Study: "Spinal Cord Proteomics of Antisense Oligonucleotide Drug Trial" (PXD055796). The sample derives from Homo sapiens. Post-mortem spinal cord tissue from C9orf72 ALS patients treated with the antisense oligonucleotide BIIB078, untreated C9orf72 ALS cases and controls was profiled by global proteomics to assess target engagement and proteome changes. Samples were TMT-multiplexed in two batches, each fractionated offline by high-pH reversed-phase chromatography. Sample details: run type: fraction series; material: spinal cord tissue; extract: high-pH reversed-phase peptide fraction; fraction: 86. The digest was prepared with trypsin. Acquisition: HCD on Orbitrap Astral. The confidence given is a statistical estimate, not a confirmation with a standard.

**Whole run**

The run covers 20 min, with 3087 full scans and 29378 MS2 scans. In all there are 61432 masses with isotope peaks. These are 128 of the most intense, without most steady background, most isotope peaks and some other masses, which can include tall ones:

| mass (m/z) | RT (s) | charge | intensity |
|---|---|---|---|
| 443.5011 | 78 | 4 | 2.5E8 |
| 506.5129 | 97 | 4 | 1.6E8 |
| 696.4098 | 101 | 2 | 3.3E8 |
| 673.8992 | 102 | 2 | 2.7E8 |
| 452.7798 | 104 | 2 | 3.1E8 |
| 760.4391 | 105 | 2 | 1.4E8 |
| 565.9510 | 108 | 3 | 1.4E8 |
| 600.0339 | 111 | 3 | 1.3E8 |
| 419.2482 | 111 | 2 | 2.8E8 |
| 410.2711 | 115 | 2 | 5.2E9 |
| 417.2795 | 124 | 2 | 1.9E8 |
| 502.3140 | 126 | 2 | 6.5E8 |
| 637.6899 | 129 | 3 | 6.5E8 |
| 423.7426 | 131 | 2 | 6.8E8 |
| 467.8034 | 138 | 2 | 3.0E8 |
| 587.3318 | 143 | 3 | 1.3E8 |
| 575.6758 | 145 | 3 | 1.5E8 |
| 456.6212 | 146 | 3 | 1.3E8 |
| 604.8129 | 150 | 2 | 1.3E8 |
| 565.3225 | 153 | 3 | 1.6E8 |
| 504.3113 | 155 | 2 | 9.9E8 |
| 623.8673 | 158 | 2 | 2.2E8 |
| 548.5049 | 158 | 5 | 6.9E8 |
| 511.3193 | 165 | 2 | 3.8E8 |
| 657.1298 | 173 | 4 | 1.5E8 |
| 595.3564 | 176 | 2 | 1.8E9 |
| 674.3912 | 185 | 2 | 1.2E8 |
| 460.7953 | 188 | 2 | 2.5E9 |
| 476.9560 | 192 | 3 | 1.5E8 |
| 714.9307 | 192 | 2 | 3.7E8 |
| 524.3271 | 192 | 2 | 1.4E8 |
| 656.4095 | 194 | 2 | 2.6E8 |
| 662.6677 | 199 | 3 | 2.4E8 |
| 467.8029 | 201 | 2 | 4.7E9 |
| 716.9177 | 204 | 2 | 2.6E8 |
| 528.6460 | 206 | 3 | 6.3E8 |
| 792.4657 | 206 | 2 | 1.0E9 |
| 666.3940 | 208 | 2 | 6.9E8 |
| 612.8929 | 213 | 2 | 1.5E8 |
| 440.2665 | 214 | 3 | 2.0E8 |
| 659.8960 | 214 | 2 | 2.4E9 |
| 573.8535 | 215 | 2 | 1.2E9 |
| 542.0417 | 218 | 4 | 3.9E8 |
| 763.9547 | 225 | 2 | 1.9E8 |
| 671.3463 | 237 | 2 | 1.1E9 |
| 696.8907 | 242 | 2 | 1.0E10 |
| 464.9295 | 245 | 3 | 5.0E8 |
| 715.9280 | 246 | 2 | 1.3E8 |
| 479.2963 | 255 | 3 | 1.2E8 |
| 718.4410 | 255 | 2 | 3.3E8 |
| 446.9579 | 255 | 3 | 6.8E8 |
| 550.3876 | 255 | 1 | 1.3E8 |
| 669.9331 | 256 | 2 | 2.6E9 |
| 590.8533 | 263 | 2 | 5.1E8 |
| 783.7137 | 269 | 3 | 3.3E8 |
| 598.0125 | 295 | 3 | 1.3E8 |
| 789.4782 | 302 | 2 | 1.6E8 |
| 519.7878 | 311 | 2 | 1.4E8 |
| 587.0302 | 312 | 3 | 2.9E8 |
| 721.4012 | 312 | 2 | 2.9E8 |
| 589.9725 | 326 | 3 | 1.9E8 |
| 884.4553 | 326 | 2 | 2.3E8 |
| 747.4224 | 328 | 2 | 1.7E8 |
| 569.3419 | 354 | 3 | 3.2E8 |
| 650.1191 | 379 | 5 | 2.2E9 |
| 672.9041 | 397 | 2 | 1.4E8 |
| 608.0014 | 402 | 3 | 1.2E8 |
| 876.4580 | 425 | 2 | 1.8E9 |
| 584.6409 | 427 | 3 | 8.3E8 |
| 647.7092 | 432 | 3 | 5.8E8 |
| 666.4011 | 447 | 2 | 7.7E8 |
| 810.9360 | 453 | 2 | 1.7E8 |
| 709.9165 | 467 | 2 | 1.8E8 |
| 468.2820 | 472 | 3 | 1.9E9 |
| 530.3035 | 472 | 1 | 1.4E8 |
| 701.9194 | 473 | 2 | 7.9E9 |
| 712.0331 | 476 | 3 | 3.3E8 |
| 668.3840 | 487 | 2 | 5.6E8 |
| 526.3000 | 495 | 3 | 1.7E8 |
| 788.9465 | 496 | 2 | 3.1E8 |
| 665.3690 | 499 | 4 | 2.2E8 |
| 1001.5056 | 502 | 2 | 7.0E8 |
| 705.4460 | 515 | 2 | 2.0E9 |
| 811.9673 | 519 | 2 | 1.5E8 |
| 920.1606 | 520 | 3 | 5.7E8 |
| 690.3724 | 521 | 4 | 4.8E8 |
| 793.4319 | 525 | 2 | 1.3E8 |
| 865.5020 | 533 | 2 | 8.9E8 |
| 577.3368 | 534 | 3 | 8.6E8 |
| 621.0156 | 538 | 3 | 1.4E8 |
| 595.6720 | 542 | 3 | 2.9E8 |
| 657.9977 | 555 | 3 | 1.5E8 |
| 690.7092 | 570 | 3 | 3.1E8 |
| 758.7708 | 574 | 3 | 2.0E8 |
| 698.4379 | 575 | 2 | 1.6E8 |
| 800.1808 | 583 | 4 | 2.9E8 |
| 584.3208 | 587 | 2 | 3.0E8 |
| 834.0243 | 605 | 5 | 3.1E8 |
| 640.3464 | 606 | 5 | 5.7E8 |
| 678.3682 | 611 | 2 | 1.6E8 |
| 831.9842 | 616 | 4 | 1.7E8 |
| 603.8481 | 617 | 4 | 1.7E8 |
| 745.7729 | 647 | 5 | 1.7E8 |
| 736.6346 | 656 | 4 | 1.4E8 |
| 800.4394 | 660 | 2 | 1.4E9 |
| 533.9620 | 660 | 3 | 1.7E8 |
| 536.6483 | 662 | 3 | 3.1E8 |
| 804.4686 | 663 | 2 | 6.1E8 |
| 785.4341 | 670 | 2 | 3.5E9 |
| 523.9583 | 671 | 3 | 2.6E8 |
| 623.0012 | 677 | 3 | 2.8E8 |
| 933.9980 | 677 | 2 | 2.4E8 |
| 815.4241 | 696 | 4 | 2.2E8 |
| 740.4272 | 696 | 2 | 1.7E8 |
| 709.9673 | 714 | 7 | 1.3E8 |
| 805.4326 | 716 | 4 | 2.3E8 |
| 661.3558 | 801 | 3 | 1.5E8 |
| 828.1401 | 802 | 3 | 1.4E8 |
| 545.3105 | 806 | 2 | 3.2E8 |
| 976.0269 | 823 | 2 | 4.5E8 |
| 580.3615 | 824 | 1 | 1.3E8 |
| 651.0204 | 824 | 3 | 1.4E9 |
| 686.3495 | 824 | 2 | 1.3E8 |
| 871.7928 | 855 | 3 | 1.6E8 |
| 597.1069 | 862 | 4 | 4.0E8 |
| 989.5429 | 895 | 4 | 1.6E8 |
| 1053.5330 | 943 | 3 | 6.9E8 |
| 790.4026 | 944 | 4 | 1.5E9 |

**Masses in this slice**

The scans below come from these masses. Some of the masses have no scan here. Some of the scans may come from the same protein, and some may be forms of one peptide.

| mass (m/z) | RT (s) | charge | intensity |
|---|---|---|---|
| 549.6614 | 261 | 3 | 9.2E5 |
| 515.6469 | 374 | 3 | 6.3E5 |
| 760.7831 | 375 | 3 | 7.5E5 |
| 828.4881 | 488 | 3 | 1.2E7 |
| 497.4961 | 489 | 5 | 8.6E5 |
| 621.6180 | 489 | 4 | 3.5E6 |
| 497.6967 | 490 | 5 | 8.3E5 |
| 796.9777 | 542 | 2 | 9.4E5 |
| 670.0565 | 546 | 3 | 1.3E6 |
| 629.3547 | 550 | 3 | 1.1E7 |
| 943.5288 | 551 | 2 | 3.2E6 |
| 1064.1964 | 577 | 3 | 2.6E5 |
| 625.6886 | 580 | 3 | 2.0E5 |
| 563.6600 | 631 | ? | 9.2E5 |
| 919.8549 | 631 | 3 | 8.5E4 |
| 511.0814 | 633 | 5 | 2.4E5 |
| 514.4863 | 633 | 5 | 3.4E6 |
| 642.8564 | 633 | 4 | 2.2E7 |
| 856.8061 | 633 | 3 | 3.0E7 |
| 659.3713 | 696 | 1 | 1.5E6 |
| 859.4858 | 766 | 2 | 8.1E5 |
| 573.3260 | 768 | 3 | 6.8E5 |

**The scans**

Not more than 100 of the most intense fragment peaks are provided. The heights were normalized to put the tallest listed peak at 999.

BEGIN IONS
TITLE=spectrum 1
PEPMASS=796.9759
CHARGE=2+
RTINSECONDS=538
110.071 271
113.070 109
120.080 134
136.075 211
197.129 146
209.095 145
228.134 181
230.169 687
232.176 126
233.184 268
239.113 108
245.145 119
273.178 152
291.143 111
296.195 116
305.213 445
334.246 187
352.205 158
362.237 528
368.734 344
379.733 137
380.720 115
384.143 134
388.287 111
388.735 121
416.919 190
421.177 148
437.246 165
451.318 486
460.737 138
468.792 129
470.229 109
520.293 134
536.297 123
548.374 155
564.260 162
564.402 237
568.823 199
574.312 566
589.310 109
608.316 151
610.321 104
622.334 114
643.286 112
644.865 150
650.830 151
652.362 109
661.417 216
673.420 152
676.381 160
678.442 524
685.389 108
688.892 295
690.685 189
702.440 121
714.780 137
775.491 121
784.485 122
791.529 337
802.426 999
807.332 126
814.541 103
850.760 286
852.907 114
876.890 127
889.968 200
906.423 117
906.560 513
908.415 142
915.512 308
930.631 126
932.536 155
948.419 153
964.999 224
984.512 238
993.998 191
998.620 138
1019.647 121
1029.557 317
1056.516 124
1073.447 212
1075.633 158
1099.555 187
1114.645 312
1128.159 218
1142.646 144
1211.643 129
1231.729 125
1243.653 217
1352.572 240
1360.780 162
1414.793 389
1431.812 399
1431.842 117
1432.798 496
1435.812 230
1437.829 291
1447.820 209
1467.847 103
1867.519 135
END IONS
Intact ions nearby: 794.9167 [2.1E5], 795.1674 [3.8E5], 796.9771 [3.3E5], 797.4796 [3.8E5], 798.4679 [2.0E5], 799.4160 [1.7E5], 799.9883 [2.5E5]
First choice: [TMTpro]-GPDLDLNLK[TMTpro] - 0.99
Source protein: Neuroblast differentiation-associated protein AHNAK (AHNAK, Q09666)
Fragment matches:
451.32	y1
564.40	y2
678.44	y3
791.53	y4
906.56	y5
1019.65	y6
1231.73	y8
362.24	b1
574.31	b3
802.43	b5
915.51	b6
1029.56	b7
1142.65	b8
661.42	y3-NH3
334.25	a1
1114.65	a8
305.21	intact tag

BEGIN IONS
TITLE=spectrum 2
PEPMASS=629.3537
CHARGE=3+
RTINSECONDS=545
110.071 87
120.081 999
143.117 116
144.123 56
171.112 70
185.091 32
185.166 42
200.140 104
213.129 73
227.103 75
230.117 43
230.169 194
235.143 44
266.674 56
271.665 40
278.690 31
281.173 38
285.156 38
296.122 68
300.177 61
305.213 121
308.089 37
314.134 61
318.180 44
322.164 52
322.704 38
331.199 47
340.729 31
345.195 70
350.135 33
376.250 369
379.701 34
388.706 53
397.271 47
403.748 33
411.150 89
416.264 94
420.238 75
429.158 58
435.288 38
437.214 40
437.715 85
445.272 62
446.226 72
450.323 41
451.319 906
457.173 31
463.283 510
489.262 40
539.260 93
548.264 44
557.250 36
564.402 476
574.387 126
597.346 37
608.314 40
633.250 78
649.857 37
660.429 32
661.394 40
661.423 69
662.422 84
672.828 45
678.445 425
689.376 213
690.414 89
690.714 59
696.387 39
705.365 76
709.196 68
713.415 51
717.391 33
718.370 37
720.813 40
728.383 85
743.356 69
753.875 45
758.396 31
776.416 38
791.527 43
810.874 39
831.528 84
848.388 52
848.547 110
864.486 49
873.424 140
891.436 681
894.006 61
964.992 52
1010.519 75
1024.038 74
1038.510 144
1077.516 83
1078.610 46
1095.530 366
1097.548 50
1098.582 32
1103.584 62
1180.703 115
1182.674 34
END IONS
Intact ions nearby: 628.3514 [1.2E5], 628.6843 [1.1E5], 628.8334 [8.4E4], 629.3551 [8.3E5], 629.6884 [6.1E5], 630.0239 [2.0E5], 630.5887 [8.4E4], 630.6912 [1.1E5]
First choice: [TMTpro]-ASPESDFGINLK[TMTpro] - 0.99
Source protein: Neuroblast differentiation-associated protein AHNAK (AHNAK, Q09666)
Fragment matches:
451.32	y1
564.40	y2
678.45	y3
791.53	y4
848.55	y5
376.25	b1
463.28	b2
689.38	b4
776.42	b5
891.44	b6
1038.51	b7
1095.53	b8
661.42	y3-NH3
831.53	y5-NH3
416.26	y5-NH3++
445.27	b2-H2O
758.40	b5-H2O
873.42	b6-H2O
1077.52	b8-H2O
435.29	a2
143.12	internal GI-CO
171.11	internal GI
185.09	internal SP
227.10	internal PE
285.16	internal GIN
296.12	internal SPE-H2O
314.13	internal SPE
318.18	internal FGI
350.14	internal SDF
429.16	internal PESD
633.25	internal PESDFG
120.08	Imm-F
305.21	intact tag

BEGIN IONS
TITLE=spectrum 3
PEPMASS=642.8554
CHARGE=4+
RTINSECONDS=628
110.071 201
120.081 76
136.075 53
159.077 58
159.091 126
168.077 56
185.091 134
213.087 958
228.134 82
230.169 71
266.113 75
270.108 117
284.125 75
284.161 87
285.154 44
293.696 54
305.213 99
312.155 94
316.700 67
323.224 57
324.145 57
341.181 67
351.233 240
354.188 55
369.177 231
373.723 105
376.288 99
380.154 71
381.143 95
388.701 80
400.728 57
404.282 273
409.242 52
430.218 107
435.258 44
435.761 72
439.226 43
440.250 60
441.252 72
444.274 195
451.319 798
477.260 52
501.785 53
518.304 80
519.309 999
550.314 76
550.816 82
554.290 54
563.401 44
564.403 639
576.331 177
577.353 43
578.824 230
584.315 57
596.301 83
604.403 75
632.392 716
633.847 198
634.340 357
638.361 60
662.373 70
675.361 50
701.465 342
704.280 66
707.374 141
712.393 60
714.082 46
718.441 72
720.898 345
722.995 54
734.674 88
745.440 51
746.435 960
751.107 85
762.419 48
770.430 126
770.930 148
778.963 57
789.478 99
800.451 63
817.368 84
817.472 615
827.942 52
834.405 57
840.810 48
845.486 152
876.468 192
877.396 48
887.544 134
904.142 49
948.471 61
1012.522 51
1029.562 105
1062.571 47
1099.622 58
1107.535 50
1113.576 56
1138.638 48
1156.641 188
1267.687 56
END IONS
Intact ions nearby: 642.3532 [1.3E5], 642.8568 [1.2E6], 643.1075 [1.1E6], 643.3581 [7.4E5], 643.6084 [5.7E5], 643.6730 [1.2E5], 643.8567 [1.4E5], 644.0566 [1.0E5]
First choice: [TMTpro]-VDINAPDVGVQGPDWHLK[TMTpro] - 0.99
Source protein: Neuroblast differentiation-associated protein AHNAK (AHNAK, Q09666)
Fragment matches:
451.32	y1
564.40	y2
701.47	y3
351.23	y3++
887.54	y4
444.27	y4++
501.79	y5++
1099.62	y6
550.31	y6++
1156.64	y7
578.82	y7++
720.90	y10++
770.43	y11++
827.94	y12++
876.47	y13++
404.28	b1
519.31	b2
632.39	b3
746.44	b4
817.47	b5
435.76	y4-NH3++
1138.64	y7-H2O
633.85	y8-H2O++
634.34	y8-NH3++
800.45	b5-NH3
1012.52	b7-NH3
1267.69	b10-NH3
376.29	a1
604.40	a3
718.44	a4
789.48	a5
185.09	internal PD-CO
213.09	internal PD
228.13	internal IN
270.11	internal GPD
284.13	internal APD
285.15	internal GVQ
312.16	internal PDV
324.15	internal WH
369.18	internal PDVG
596.30	internal PDVGVQ
110.07	Imm-H
159.09	Imm-W
305.21	intact tag
550.82	y6++ M+1
770.93	y11++ M+1

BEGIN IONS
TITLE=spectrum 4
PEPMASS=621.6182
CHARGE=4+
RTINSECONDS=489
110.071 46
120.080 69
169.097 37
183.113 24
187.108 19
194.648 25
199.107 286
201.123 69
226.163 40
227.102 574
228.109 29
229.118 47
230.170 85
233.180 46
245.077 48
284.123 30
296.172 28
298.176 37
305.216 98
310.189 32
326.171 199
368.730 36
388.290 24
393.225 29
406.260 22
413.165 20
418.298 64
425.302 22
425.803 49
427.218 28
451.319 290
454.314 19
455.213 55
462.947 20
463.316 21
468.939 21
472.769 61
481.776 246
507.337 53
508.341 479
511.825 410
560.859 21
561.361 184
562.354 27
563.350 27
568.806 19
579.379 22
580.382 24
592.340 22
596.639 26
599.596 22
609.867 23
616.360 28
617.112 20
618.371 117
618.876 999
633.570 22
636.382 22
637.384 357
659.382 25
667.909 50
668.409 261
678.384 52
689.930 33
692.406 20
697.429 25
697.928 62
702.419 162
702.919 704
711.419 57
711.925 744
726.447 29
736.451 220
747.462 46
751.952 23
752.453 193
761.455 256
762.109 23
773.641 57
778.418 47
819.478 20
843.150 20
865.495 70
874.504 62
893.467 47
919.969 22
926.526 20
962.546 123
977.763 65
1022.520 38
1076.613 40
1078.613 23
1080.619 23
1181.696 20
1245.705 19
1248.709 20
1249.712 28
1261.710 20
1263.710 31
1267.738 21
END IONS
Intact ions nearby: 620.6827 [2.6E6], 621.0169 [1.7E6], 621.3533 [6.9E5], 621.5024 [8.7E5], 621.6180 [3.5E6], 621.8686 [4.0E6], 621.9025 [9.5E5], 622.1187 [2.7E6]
First choice: [TMTpro]-IK[TMTpro]GDVDVSVPEVEGK[TMTpro] - 0.99
Source protein: Neuroblast differentiation-associated protein AHNAK (AHNAK, Q09666)
Fragment matches:
451.32	y1
226.16	y1++
508.34	y2
637.38	y3
736.45	y4
368.73	y4++
865.50	y5
962.55	y6
481.78	y6++
418.30	b1
425.80	b2++
454.31	b3++
511.83	b4++
561.36	b5++
618.88	b6++
668.41	b7++
711.93	b8++
761.46	b9++
874.50	b11++
310.19	y3-H2O++
472.77	y6-H2O++
609.87	b6-H2O++
702.92	b8-H2O++
752.45	b9-H2O++
617.11	prec-H2O++++
169.10	internal VS-H2O
187.11	internal VS
199.11	internal PE-CO
201.12	internal EV-CO
227.10	internal PE
229.12	internal EV
326.17	internal VPE
455.21	internal PEVE
305.22	intact tag

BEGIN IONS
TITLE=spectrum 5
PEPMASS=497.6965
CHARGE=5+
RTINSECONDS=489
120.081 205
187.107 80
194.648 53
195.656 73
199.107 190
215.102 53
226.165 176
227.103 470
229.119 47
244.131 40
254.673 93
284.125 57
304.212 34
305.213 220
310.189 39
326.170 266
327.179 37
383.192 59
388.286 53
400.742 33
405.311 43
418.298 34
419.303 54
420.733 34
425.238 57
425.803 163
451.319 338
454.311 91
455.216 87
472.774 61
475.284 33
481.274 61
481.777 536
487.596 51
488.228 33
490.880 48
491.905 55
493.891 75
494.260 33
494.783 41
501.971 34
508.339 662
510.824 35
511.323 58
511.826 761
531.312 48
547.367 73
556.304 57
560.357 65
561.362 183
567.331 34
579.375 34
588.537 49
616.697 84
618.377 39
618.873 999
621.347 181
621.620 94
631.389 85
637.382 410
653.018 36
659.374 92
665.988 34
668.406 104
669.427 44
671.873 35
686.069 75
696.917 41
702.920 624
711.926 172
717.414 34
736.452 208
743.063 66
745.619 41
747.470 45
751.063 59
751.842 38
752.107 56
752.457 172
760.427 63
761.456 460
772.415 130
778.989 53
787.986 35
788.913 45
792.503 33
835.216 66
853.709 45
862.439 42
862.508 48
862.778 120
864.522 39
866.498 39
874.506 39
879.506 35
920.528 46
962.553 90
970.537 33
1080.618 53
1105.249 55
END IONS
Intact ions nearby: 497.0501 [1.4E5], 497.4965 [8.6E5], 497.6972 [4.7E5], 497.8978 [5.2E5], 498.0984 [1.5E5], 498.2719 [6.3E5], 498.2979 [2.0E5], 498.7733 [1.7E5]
First choice: [TMTpro]-IK[TMTpro]GDVDVSVPEVEGK[TMTpro] picked at isotope +1 - 0.99
Source protein: Neuroblast differentiation-associated protein AHNAK (AHNAK, Q09666)
Fragment matches:
451.32	y1
226.17	y1++
508.34	y2
254.67	y2++
637.38	y3
736.45	y4
962.55	y6
481.78	y6++
531.31	y7++
788.91	y12++
418.30	b1
425.80	b2++
454.31	b3++
511.83	b4++
561.36	b5++
618.87	b6++
668.41	b7++
711.93	b8++
761.46	b9++
874.51	b11++
310.19	y3-H2O++
472.77	y6-H2O++
702.92	b8-H2O++
752.46	b9-H2O++
493.89	prec-H2O^5
621.62	prec++++
187.11	internal VS
199.11	internal PE-CO
215.10	internal DV
227.10	internal PE
229.12	internal EV
326.17	internal VPE
425.24	internal VPEV
455.22	internal PEVE
305.21	intact tag

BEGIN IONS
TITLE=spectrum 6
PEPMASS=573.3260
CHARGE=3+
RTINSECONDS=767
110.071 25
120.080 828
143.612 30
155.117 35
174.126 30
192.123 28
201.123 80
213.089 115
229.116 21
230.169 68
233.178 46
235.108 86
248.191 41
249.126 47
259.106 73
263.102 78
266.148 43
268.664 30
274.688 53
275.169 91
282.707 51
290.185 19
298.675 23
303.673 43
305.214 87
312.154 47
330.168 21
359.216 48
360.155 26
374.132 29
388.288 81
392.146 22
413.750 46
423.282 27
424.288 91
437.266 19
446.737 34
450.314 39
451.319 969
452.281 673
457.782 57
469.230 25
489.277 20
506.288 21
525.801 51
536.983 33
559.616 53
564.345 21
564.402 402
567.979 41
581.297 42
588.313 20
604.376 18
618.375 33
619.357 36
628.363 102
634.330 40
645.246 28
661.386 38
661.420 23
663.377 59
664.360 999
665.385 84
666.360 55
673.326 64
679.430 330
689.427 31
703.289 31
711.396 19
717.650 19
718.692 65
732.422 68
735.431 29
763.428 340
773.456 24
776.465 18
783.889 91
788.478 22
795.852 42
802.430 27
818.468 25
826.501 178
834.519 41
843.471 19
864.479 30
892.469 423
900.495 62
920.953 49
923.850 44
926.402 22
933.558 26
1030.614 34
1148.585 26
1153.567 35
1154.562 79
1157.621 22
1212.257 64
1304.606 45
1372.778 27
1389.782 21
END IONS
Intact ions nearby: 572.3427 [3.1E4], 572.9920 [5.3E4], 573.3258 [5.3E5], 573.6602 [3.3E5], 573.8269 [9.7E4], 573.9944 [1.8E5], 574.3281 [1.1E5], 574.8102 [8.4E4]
First choice: [TMTpro]-FPDVEFDIK[TMTpro] - 0.99
Source protein: Neuroblast differentiation-associated protein AHNAK (AHNAK, Q09666)
Fragment matches:
451.32	y1
564.40	y2
282.71	y2++
679.43	y3
826.50	y4
413.75	y4++
452.28	b1
664.36	b3
763.43	b4
892.47	b5
1154.56	b7
661.42	y3-H2O
424.29	a1
735.43	a4
864.48	a5
201.12	internal VE-CO
229.12	internal VE
235.11	internal FD-CO
263.10	internal FD
312.15	internal PDV
374.13	internal EFD-H2O
392.15	internal EFD
703.29	internal PDVEFD
120.08	Imm-F
305.21	intact tag

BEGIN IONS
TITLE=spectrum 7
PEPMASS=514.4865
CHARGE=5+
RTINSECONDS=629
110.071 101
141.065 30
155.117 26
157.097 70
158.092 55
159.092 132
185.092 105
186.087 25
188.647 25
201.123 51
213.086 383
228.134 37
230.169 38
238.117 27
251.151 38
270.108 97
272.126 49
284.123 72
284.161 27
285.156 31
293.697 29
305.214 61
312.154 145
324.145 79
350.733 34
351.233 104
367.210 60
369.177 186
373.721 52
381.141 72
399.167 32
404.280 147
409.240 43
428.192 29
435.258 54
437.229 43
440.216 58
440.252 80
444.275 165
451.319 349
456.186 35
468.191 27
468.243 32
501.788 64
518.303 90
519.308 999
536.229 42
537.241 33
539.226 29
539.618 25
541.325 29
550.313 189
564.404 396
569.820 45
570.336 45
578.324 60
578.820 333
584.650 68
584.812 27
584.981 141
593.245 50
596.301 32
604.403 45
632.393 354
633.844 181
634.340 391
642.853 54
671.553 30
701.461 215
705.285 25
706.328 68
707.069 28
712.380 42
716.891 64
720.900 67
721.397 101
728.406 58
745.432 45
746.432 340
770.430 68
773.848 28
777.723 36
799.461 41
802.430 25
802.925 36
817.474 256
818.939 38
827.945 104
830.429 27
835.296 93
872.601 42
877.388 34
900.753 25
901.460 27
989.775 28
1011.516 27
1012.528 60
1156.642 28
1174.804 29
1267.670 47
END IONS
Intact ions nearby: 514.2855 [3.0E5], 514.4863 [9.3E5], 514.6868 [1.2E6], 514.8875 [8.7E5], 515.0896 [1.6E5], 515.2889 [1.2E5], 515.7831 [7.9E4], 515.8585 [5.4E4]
Same neutral mass as scan 3, in a different charge state and at about the same time. Shared peaks include that scan's y4++, y5++, y6++, y7, y7++, y10++, y11++ and y12++.
First choice: [TMTpro]-VDINAPDVGVQGPDWHLK[TMTpro] - 0.99
Source protein: Neuroblast differentiation-associated protein AHNAK (AHNAK, Q09666)
Fragment matches:
451.32	y1
564.40	y2
701.46	y3
351.23	y3++
444.28	y4++
501.79	y5++
550.31	y6++
367.21	y6+++
1156.64	y7
578.82	y7++
642.85	y8++
720.90	y10++
770.43	y11++
827.95	y12++
584.65	y13+++
404.28	b1
519.31	b2
632.39	b3
746.43	b4
817.47	b5
569.82	y7-H2O++
633.84	y8-H2O++
634.34	y8-NH3++
712.38	y10-NH3++
818.94	y12-H2O++
799.46	b5-H2O
1012.53	b7-NH3
1267.67	b10-NH3
604.40	a3
157.10	internal VG
158.09	internal NA-CO
185.09	internal PD-CO
186.09	internal NA
213.09	internal PD
228.13	internal IN
251.15	internal HL
270.11	internal GPD
272.13	internal DVG
284.12	internal APD
285.16	internal GVQ
312.15	internal PDV
324.15	internal WH
369.18	internal PDVG
399.17	internal PDW
437.23	internal WHL
456.19	internal GPDW
468.24	internal PDVGV
596.30	internal PDVGVQ
110.07	Imm-H
159.09	Imm-W
305.21	intact tag
584.98	y13+++ M+1
721.40	y10++ M+1

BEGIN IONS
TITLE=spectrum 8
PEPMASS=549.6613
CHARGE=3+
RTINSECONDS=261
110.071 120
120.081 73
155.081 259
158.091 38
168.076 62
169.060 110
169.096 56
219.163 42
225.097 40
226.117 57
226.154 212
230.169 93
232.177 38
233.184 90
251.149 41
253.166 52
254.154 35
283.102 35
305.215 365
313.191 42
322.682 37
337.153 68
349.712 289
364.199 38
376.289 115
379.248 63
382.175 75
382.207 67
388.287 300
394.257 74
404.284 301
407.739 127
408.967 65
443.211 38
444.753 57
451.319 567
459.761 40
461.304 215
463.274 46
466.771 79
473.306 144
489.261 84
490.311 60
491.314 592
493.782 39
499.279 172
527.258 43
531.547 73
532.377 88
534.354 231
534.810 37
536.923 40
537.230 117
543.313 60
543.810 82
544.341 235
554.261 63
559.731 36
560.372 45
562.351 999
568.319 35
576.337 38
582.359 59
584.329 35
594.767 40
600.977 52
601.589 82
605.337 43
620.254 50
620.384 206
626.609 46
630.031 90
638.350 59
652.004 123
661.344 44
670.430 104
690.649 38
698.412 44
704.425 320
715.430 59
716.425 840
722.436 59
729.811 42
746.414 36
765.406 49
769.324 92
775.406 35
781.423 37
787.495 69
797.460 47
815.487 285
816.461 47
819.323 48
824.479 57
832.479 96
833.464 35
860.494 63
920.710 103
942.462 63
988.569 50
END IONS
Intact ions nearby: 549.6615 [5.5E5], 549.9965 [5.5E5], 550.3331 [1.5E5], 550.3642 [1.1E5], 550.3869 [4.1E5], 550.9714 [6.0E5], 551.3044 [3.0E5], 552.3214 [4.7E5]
First choice: [TMTpro]-VSAPGVQGD[Dehydrated]VK[TMTpro] - 0.70
Source protein: Neuroblast differentiation-associated protein AHNAK (AHNAK, Q09666), if the peptide is right
Fragment matches:
451.32	y1
704.43	y4
832.48	y5
988.57	y7
543.31	y8++
404.28	b1
491.31	b2
562.35	b3
716.43	b5
815.49	b6
532.38	y2-H2O
407.74	y5-H2O++
534.81	y8-NH3++
473.31	b2-H2O
544.34	b3-H2O
698.41	b5-H2O
376.29	a1
534.35	a3
787.50	a6
155.08	internal PG
169.10	internal AP
226.12	internal APG
283.10	internal QGD[Dehydrated]
382.21	internal PGVQ
305.22	intact tag

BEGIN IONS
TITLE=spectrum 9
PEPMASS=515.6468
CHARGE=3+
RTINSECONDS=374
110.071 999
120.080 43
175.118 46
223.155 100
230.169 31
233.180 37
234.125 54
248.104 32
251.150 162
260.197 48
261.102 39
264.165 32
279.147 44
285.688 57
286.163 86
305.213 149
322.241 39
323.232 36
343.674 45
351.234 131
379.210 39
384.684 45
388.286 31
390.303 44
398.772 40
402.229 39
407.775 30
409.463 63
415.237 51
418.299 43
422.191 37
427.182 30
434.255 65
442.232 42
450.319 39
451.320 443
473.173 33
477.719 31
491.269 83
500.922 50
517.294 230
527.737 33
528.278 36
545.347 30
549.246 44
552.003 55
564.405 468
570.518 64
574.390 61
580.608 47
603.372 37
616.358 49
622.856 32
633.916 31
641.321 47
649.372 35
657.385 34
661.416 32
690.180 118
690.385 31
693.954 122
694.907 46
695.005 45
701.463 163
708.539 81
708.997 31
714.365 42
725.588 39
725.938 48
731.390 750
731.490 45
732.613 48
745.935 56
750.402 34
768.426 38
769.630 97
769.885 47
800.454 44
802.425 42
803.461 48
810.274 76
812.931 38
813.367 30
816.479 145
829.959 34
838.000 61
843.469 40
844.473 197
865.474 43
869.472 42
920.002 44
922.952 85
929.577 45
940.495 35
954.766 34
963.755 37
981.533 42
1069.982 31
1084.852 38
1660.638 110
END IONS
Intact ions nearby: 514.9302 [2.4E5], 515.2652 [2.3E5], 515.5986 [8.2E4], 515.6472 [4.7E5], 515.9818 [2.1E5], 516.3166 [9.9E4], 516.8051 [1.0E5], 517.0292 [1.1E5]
First choice: [TMTpro]-PDVDLHLK[TMTpro] - 0.99
Source protein: Neuroblast differentiation-associated protein AHNAK (AHNAK, Q09666)
Fragment matches:
451.32	y1
564.41	y2
701.46	y3
351.23	y3++
407.78	y4++
929.58	y5
517.29	b2
616.36	b3
731.39	b4
844.47	b5
981.53	b6
491.27	b6++
816.48	a5
223.16	internal LH-CO
251.15	internal LH
110.07	Imm-H
305.21	intact tag

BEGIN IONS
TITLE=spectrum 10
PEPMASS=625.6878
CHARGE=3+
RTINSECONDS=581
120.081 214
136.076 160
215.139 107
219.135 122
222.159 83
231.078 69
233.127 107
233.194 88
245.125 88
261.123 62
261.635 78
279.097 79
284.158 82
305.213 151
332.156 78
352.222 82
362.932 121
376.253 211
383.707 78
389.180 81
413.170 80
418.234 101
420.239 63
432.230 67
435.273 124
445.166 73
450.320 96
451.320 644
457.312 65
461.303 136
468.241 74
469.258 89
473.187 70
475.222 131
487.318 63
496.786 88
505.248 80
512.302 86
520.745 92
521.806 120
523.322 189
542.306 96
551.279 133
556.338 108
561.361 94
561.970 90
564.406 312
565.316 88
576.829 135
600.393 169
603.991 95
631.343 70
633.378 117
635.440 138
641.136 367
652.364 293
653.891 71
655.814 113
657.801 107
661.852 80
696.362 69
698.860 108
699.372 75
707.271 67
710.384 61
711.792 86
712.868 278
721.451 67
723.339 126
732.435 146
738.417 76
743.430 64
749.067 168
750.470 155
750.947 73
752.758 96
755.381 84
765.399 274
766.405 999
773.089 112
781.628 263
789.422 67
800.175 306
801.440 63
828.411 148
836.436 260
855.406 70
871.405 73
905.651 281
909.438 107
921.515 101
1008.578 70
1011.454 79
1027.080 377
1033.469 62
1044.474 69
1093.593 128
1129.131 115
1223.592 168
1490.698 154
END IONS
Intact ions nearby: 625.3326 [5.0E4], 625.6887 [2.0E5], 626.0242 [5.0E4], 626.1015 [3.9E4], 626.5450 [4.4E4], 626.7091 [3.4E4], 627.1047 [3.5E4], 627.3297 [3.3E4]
First choice: [TMTpro]-AFENPYVDAIK[TMTpro] - 0.99
Source protein: Guanine nucleotide-binding protein G(q) subunit alpha (GNAQ, P50148)
Fragment matches:
451.32	y1
564.41	y2
635.44	y3
750.47	y4
376.25	b1
523.32	b2
652.36	b3
766.41	b4
1223.59	b8-NH3
738.42	a4
475.22	internal PYVD
120.08	Imm-F
136.08	Imm-Y
305.21	intact tag

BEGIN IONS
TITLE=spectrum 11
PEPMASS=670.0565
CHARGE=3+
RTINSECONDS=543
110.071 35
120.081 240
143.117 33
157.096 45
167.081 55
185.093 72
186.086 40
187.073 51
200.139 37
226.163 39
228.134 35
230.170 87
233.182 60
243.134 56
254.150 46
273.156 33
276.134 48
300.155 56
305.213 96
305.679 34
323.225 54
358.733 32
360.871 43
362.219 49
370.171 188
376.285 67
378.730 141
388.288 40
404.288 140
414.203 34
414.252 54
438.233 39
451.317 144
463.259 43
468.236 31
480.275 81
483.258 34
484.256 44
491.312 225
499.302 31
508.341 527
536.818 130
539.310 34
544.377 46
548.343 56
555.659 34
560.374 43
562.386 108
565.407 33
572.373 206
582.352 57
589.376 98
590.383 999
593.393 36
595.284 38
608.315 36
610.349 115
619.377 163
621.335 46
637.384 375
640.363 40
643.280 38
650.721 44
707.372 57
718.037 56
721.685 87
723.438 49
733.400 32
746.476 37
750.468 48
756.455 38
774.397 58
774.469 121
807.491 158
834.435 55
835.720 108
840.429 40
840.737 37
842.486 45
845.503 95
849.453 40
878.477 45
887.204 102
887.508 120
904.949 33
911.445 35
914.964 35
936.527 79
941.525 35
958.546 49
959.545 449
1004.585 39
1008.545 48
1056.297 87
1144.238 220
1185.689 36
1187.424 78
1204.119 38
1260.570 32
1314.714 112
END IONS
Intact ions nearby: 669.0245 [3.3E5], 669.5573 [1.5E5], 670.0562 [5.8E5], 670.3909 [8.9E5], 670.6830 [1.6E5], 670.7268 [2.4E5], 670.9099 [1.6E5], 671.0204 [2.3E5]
First choice: [TMTpro]-VSVPSANIEGLEGK[TMTpro] - 0.99
Source protein: Neuroblast differentiation-associated protein AHNAK (AHNAK, Q09666)
Fragment matches:
451.32	y1
226.16	y1++
508.34	y2
637.38	y3
750.47	y4
807.49	y5
936.53	y6
404.29	b1
491.31	b2
590.38	b3
774.47	b5
845.50	b6
959.55	b7
619.38	y3-H2O
572.37	b3-H2O
756.46	b5-H2O
376.29	a1
562.39	a3
746.48	a5
1004.59	prec++
157.10	internal PS-CO
167.08	internal PS-H2O
185.09	internal PS
186.09	internal AN
187.07	internal EG
200.14	internal NI-CO
228.13	internal NI
243.13	internal IE
300.16	internal IEG
370.17	internal PSAN
483.26	internal PSANI
305.21	intact tag

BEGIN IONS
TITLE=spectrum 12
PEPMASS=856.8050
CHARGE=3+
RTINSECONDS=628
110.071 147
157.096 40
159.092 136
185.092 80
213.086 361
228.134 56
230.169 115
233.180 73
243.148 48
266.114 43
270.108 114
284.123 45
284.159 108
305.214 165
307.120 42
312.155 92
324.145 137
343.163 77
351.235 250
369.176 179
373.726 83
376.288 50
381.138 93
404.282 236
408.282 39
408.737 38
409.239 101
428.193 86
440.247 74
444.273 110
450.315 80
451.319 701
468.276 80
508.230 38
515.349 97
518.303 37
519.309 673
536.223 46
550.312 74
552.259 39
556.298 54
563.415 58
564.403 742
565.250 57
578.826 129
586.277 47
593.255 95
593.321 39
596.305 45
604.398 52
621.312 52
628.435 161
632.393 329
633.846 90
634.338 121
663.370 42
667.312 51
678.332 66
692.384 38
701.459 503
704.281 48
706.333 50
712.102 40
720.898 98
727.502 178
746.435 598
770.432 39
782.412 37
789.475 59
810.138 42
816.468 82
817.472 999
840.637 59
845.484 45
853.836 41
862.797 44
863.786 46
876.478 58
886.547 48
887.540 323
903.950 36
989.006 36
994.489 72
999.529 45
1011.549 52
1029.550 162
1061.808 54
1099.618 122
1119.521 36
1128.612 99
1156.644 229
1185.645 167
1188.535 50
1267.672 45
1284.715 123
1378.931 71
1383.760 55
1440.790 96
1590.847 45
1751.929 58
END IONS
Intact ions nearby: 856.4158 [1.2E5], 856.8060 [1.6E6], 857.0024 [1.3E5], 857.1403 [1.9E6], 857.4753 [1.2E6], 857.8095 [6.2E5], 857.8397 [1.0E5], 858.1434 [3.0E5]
Same neutral mass as scan 3, in a different charge state and at about the same time. Shared peaks include that scan's y4++, y6, y6++, y7, y7++, y10++, y11++ and y13++.
First choice: [TMTpro]-VDINAPDVGVQGPDWHLK[TMTpro] - 0.99
Source protein: Neuroblast differentiation-associated protein AHNAK (AHNAK, Q09666)
Fragment matches:
451.32	y1
564.40	y2
701.46	y3
351.24	y3++
887.54	y4
444.27	y4++
1099.62	y6
550.31	y6++
1156.64	y7
578.83	y7++
1383.76	y9
692.38	y9++
1440.79	y10
720.90	y10++
770.43	y11++
1751.93	y13
876.48	y13++
404.28	b1
519.31	b2
632.39	b3
746.44	b4
817.47	b5
1029.55	b7
1128.61	b8
1185.65	b9
1284.72	b10
633.85	y8-H2O++
634.34	y8-NH3++
1011.55	b7-H2O
1267.67	b10-NH3
994.49	b16-NH3++
376.29	a1
604.40	a3
789.48	a5
157.10	internal VG
185.09	internal PD-CO
213.09	internal PD
228.13	internal IN
270.11	internal GPD
284.12	internal APD
312.16	internal PDV
324.15	internal WH
343.16	internal DIN
369.18	internal PDVG
536.22	internal PDWH
552.26	internal DWHL
596.31	internal PDVGVQ
110.07	Imm-H
159.09	Imm-W
305.21	intact tag

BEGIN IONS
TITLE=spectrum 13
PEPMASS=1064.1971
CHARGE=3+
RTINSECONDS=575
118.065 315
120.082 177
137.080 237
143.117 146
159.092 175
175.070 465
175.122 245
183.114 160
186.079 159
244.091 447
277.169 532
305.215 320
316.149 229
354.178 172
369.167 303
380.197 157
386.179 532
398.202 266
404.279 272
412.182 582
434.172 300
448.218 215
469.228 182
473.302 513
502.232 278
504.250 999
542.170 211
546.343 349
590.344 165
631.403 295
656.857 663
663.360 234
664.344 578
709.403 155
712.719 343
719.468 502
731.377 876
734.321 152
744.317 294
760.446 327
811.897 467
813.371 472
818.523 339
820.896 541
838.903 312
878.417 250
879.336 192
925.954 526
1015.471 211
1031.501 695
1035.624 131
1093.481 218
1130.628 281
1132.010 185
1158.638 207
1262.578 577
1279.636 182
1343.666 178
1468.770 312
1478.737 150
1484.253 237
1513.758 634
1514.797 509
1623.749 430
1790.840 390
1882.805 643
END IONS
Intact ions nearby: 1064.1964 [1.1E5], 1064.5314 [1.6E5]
First choice: [TMTpro]-VTITVDEYSSNPTQAFTHYNINQSR picked at isotope +1 - 0.90
Source protein: Metallophosphoesterase MPPED2 (MPPED2, Q15777)
Fragment matches:
175.12	y1
504.25	y4
731.38	y6
1031.50	y8
1279.64	y10
1478.74	y12
838.90	y14++
1790.84	y15
404.28	b1
719.47	b4
818.52	b5
1513.76	b11
1343.67	b21++
1262.58	y10-NH3
316.15	internal TVD
386.18	internal FTH
398.20	internal PTQA
448.22	internal TQAF
120.08	Imm-F
305.22	intact tag

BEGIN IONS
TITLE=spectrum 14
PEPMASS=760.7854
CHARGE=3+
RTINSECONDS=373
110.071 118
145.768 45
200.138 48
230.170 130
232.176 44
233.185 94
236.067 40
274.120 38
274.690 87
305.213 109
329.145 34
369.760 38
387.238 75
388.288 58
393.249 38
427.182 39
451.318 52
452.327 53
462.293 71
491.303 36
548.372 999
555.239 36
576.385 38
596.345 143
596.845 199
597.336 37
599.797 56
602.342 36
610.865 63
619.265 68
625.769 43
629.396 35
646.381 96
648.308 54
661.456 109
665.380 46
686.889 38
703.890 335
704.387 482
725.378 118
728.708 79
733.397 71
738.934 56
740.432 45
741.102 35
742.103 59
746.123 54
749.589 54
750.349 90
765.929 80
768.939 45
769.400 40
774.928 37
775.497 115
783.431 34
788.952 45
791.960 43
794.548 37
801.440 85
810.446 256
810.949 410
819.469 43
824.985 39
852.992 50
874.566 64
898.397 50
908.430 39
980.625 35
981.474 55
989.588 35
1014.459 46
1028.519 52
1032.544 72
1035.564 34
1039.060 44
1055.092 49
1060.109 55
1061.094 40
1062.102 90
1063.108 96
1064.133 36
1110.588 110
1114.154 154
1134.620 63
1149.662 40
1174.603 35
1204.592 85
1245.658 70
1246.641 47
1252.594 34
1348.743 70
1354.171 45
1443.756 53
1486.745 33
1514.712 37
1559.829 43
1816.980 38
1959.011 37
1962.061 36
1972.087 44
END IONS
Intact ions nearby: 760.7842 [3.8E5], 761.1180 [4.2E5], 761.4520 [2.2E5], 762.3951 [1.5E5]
First choice: [TMTpro]-K[TMTpro]GEGPDVDVNLPK[TMTpro] - 0.99
Source protein: Neuroblast differentiation-associated protein AHNAK (AHNAK, Q09666)
Fragment matches:
451.32	y1
548.37	y2
274.69	y2++
661.46	y3
775.50	y4
874.57	y5
989.59	y6
602.34	y8++
462.29	b3++
596.85	b6++
646.38	b7++
703.89	b8++
810.45	b10++
801.44	b10-H2O++
329.15	internal DVN
427.18	internal PDVD
305.21	intact tag
704.39	b8++ M+1
810.95	b10++ M+1

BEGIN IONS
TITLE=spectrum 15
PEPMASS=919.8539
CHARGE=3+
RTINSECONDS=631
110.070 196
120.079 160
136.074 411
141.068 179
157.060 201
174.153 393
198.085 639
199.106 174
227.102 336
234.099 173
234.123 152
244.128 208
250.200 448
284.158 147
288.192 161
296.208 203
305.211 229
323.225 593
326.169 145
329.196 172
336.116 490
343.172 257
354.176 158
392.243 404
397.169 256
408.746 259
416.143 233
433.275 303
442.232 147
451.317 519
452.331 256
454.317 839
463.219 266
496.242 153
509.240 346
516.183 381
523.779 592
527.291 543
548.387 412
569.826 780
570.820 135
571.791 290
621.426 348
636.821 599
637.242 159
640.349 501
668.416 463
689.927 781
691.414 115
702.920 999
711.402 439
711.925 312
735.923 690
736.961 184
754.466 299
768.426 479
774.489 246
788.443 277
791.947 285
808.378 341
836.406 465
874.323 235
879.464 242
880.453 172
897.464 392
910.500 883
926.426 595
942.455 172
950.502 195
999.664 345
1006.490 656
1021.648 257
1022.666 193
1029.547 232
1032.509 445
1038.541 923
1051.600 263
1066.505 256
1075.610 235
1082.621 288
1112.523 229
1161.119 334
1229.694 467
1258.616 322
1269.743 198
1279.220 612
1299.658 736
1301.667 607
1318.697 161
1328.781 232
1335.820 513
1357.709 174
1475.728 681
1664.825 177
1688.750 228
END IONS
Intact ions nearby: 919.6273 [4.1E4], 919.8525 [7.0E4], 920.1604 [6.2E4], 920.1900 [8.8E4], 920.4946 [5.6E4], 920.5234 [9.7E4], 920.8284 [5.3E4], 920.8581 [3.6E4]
First choice: [TMTpro]-LK[TMTpro]GDVDVSLPEVEGEMK[TMTpro] - 0.99
Source protein: Neuroblast differentiation-associated protein AHNAK (AHNAK, Q09666)
Fragment matches:
451.32	y1
711.40	y3
768.43	y4
897.46	y5
454.32	b3++
1022.67	b4
1335.82	b7
668.42	b7++
711.93	b8++
879.46	y5-H2O
880.45	y5-NH3
1318.70	y9-NH3
702.92	b8-H2O++

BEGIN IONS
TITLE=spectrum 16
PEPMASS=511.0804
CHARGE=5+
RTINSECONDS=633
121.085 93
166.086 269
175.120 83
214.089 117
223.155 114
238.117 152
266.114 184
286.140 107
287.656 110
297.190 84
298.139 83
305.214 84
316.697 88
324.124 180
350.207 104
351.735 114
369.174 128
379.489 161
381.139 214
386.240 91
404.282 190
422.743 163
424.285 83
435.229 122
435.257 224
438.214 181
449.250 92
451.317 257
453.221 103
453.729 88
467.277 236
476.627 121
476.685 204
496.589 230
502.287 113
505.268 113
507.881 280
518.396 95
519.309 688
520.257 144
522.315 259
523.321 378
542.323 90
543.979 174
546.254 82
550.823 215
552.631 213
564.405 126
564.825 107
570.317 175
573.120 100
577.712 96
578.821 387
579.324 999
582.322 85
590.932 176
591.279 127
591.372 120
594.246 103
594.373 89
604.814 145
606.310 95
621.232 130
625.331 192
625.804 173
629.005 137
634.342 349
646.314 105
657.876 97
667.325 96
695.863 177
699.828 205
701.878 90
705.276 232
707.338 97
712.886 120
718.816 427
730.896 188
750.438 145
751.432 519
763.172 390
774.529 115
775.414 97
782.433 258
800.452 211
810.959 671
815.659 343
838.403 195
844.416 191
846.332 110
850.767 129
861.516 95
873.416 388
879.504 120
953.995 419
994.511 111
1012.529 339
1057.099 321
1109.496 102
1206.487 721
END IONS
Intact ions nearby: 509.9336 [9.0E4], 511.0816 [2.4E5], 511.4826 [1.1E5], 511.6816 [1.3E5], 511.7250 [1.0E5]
First choice: [TMTpro]-VDIN[Ammonia-loss]APDVGVQGPDWHLK[TMTpro] - 0.40
Source protein: Neuroblast differentiation-associated protein AHNAK (AHNAK, Q09666), if the peptide is right
Fragment matches:
451.32	y1
564.41	y2
578.82	y7++
404.28	b1
519.31	b2
800.45	b5
1012.53	b7
994.51	b16++
570.32	y7-NH3++
634.34	y8-NH3++
782.43	b5-H2O
879.50	b6-H2O
305.21	intact tag

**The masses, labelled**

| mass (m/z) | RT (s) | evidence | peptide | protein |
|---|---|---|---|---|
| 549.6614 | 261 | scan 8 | [TMTpro]-VSAPGVQGD[Dehydrated]VK[TMTpro] (uncertain) | AHNAK, if the peptide is right |
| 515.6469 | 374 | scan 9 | [TMTpro]-PDVDLHLK[TMTpro] | AHNAK |
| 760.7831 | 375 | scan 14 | [TMTpro]-K[TMTpro]GEGPDVDVNLPK[TMTpro] | AHNAK |
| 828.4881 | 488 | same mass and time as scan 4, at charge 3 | [TMTpro]-IK[TMTpro]GDVDVSVPEVEGK[TMTpro] | AHNAK |
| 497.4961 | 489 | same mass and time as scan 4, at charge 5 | [TMTpro]-IK[TMTpro]GDVDVSVPEVEGK[TMTpro] | AHNAK |
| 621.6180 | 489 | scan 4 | [TMTpro]-IK[TMTpro]GDVDVSVPEVEGK[TMTpro] | AHNAK |
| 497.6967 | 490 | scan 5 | [TMTpro]-IK[TMTpro]GDVDVSVPEVEGK[TMTpro] picked at isotope +1 | AHNAK |
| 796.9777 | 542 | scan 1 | [TMTpro]-GPDLDLNLK[TMTpro] | AHNAK |
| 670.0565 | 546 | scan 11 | [TMTpro]-VSVPSANIEGLEGK[TMTpro] | AHNAK |
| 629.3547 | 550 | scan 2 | [TMTpro]-ASPESDFGINLK[TMTpro] | AHNAK |
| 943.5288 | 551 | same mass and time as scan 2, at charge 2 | [TMTpro]-ASPESDFGINLK[TMTpro] | AHNAK |
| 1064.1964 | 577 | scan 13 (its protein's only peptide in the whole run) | [TMTpro]-VTITVDEYSSNPTQAFTHYNINQSR picked at isotope +1 | MPPED2 (rests on one peptide) |
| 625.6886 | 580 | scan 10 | [TMTpro]-AFENPYVDAIK[TMTpro] | GNAQ |
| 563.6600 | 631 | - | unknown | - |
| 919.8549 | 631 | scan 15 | [TMTpro]-LK[TMTpro]GDVDVSLPEVEGEMK[TMTpro] | AHNAK |
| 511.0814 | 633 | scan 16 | [TMTpro]-VDIN[Ammonia-loss]APDVGVQGPDWHLK[TMTpro] (only a guess) | AHNAK, if the peptide is right |
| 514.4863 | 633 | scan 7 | [TMTpro]-VDINAPDVGVQGPDWHLK[TMTpro] | AHNAK |
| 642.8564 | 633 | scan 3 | [TMTpro]-VDINAPDVGVQGPDWHLK[TMTpro] | AHNAK |
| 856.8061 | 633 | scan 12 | [TMTpro]-VDINAPDVGVQGPDWHLK[TMTpro] | AHNAK |
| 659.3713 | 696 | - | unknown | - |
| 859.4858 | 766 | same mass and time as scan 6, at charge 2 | [TMTpro]-FPDVEFDIK[TMTpro] | AHNAK |
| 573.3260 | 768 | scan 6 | [TMTpro]-FPDVEFDIK[TMTpro] | AHNAK |

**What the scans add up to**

- Scans 1, 2, 3, 4, 5, 6, 7, 9, 11, 12, 14 and 15: 9 peptides of Neuroblast differentiation-associated protein AHNAK (AHNAK, Q09666). These scans cover residues 356-369, 821-828, 1337-1353, 2467-2481, 2620-2637, 2780-2792, 5090-5098, 5299-5307 and 5551-5562 of its 5890 residues. Scans 8 and 16 may belong here too.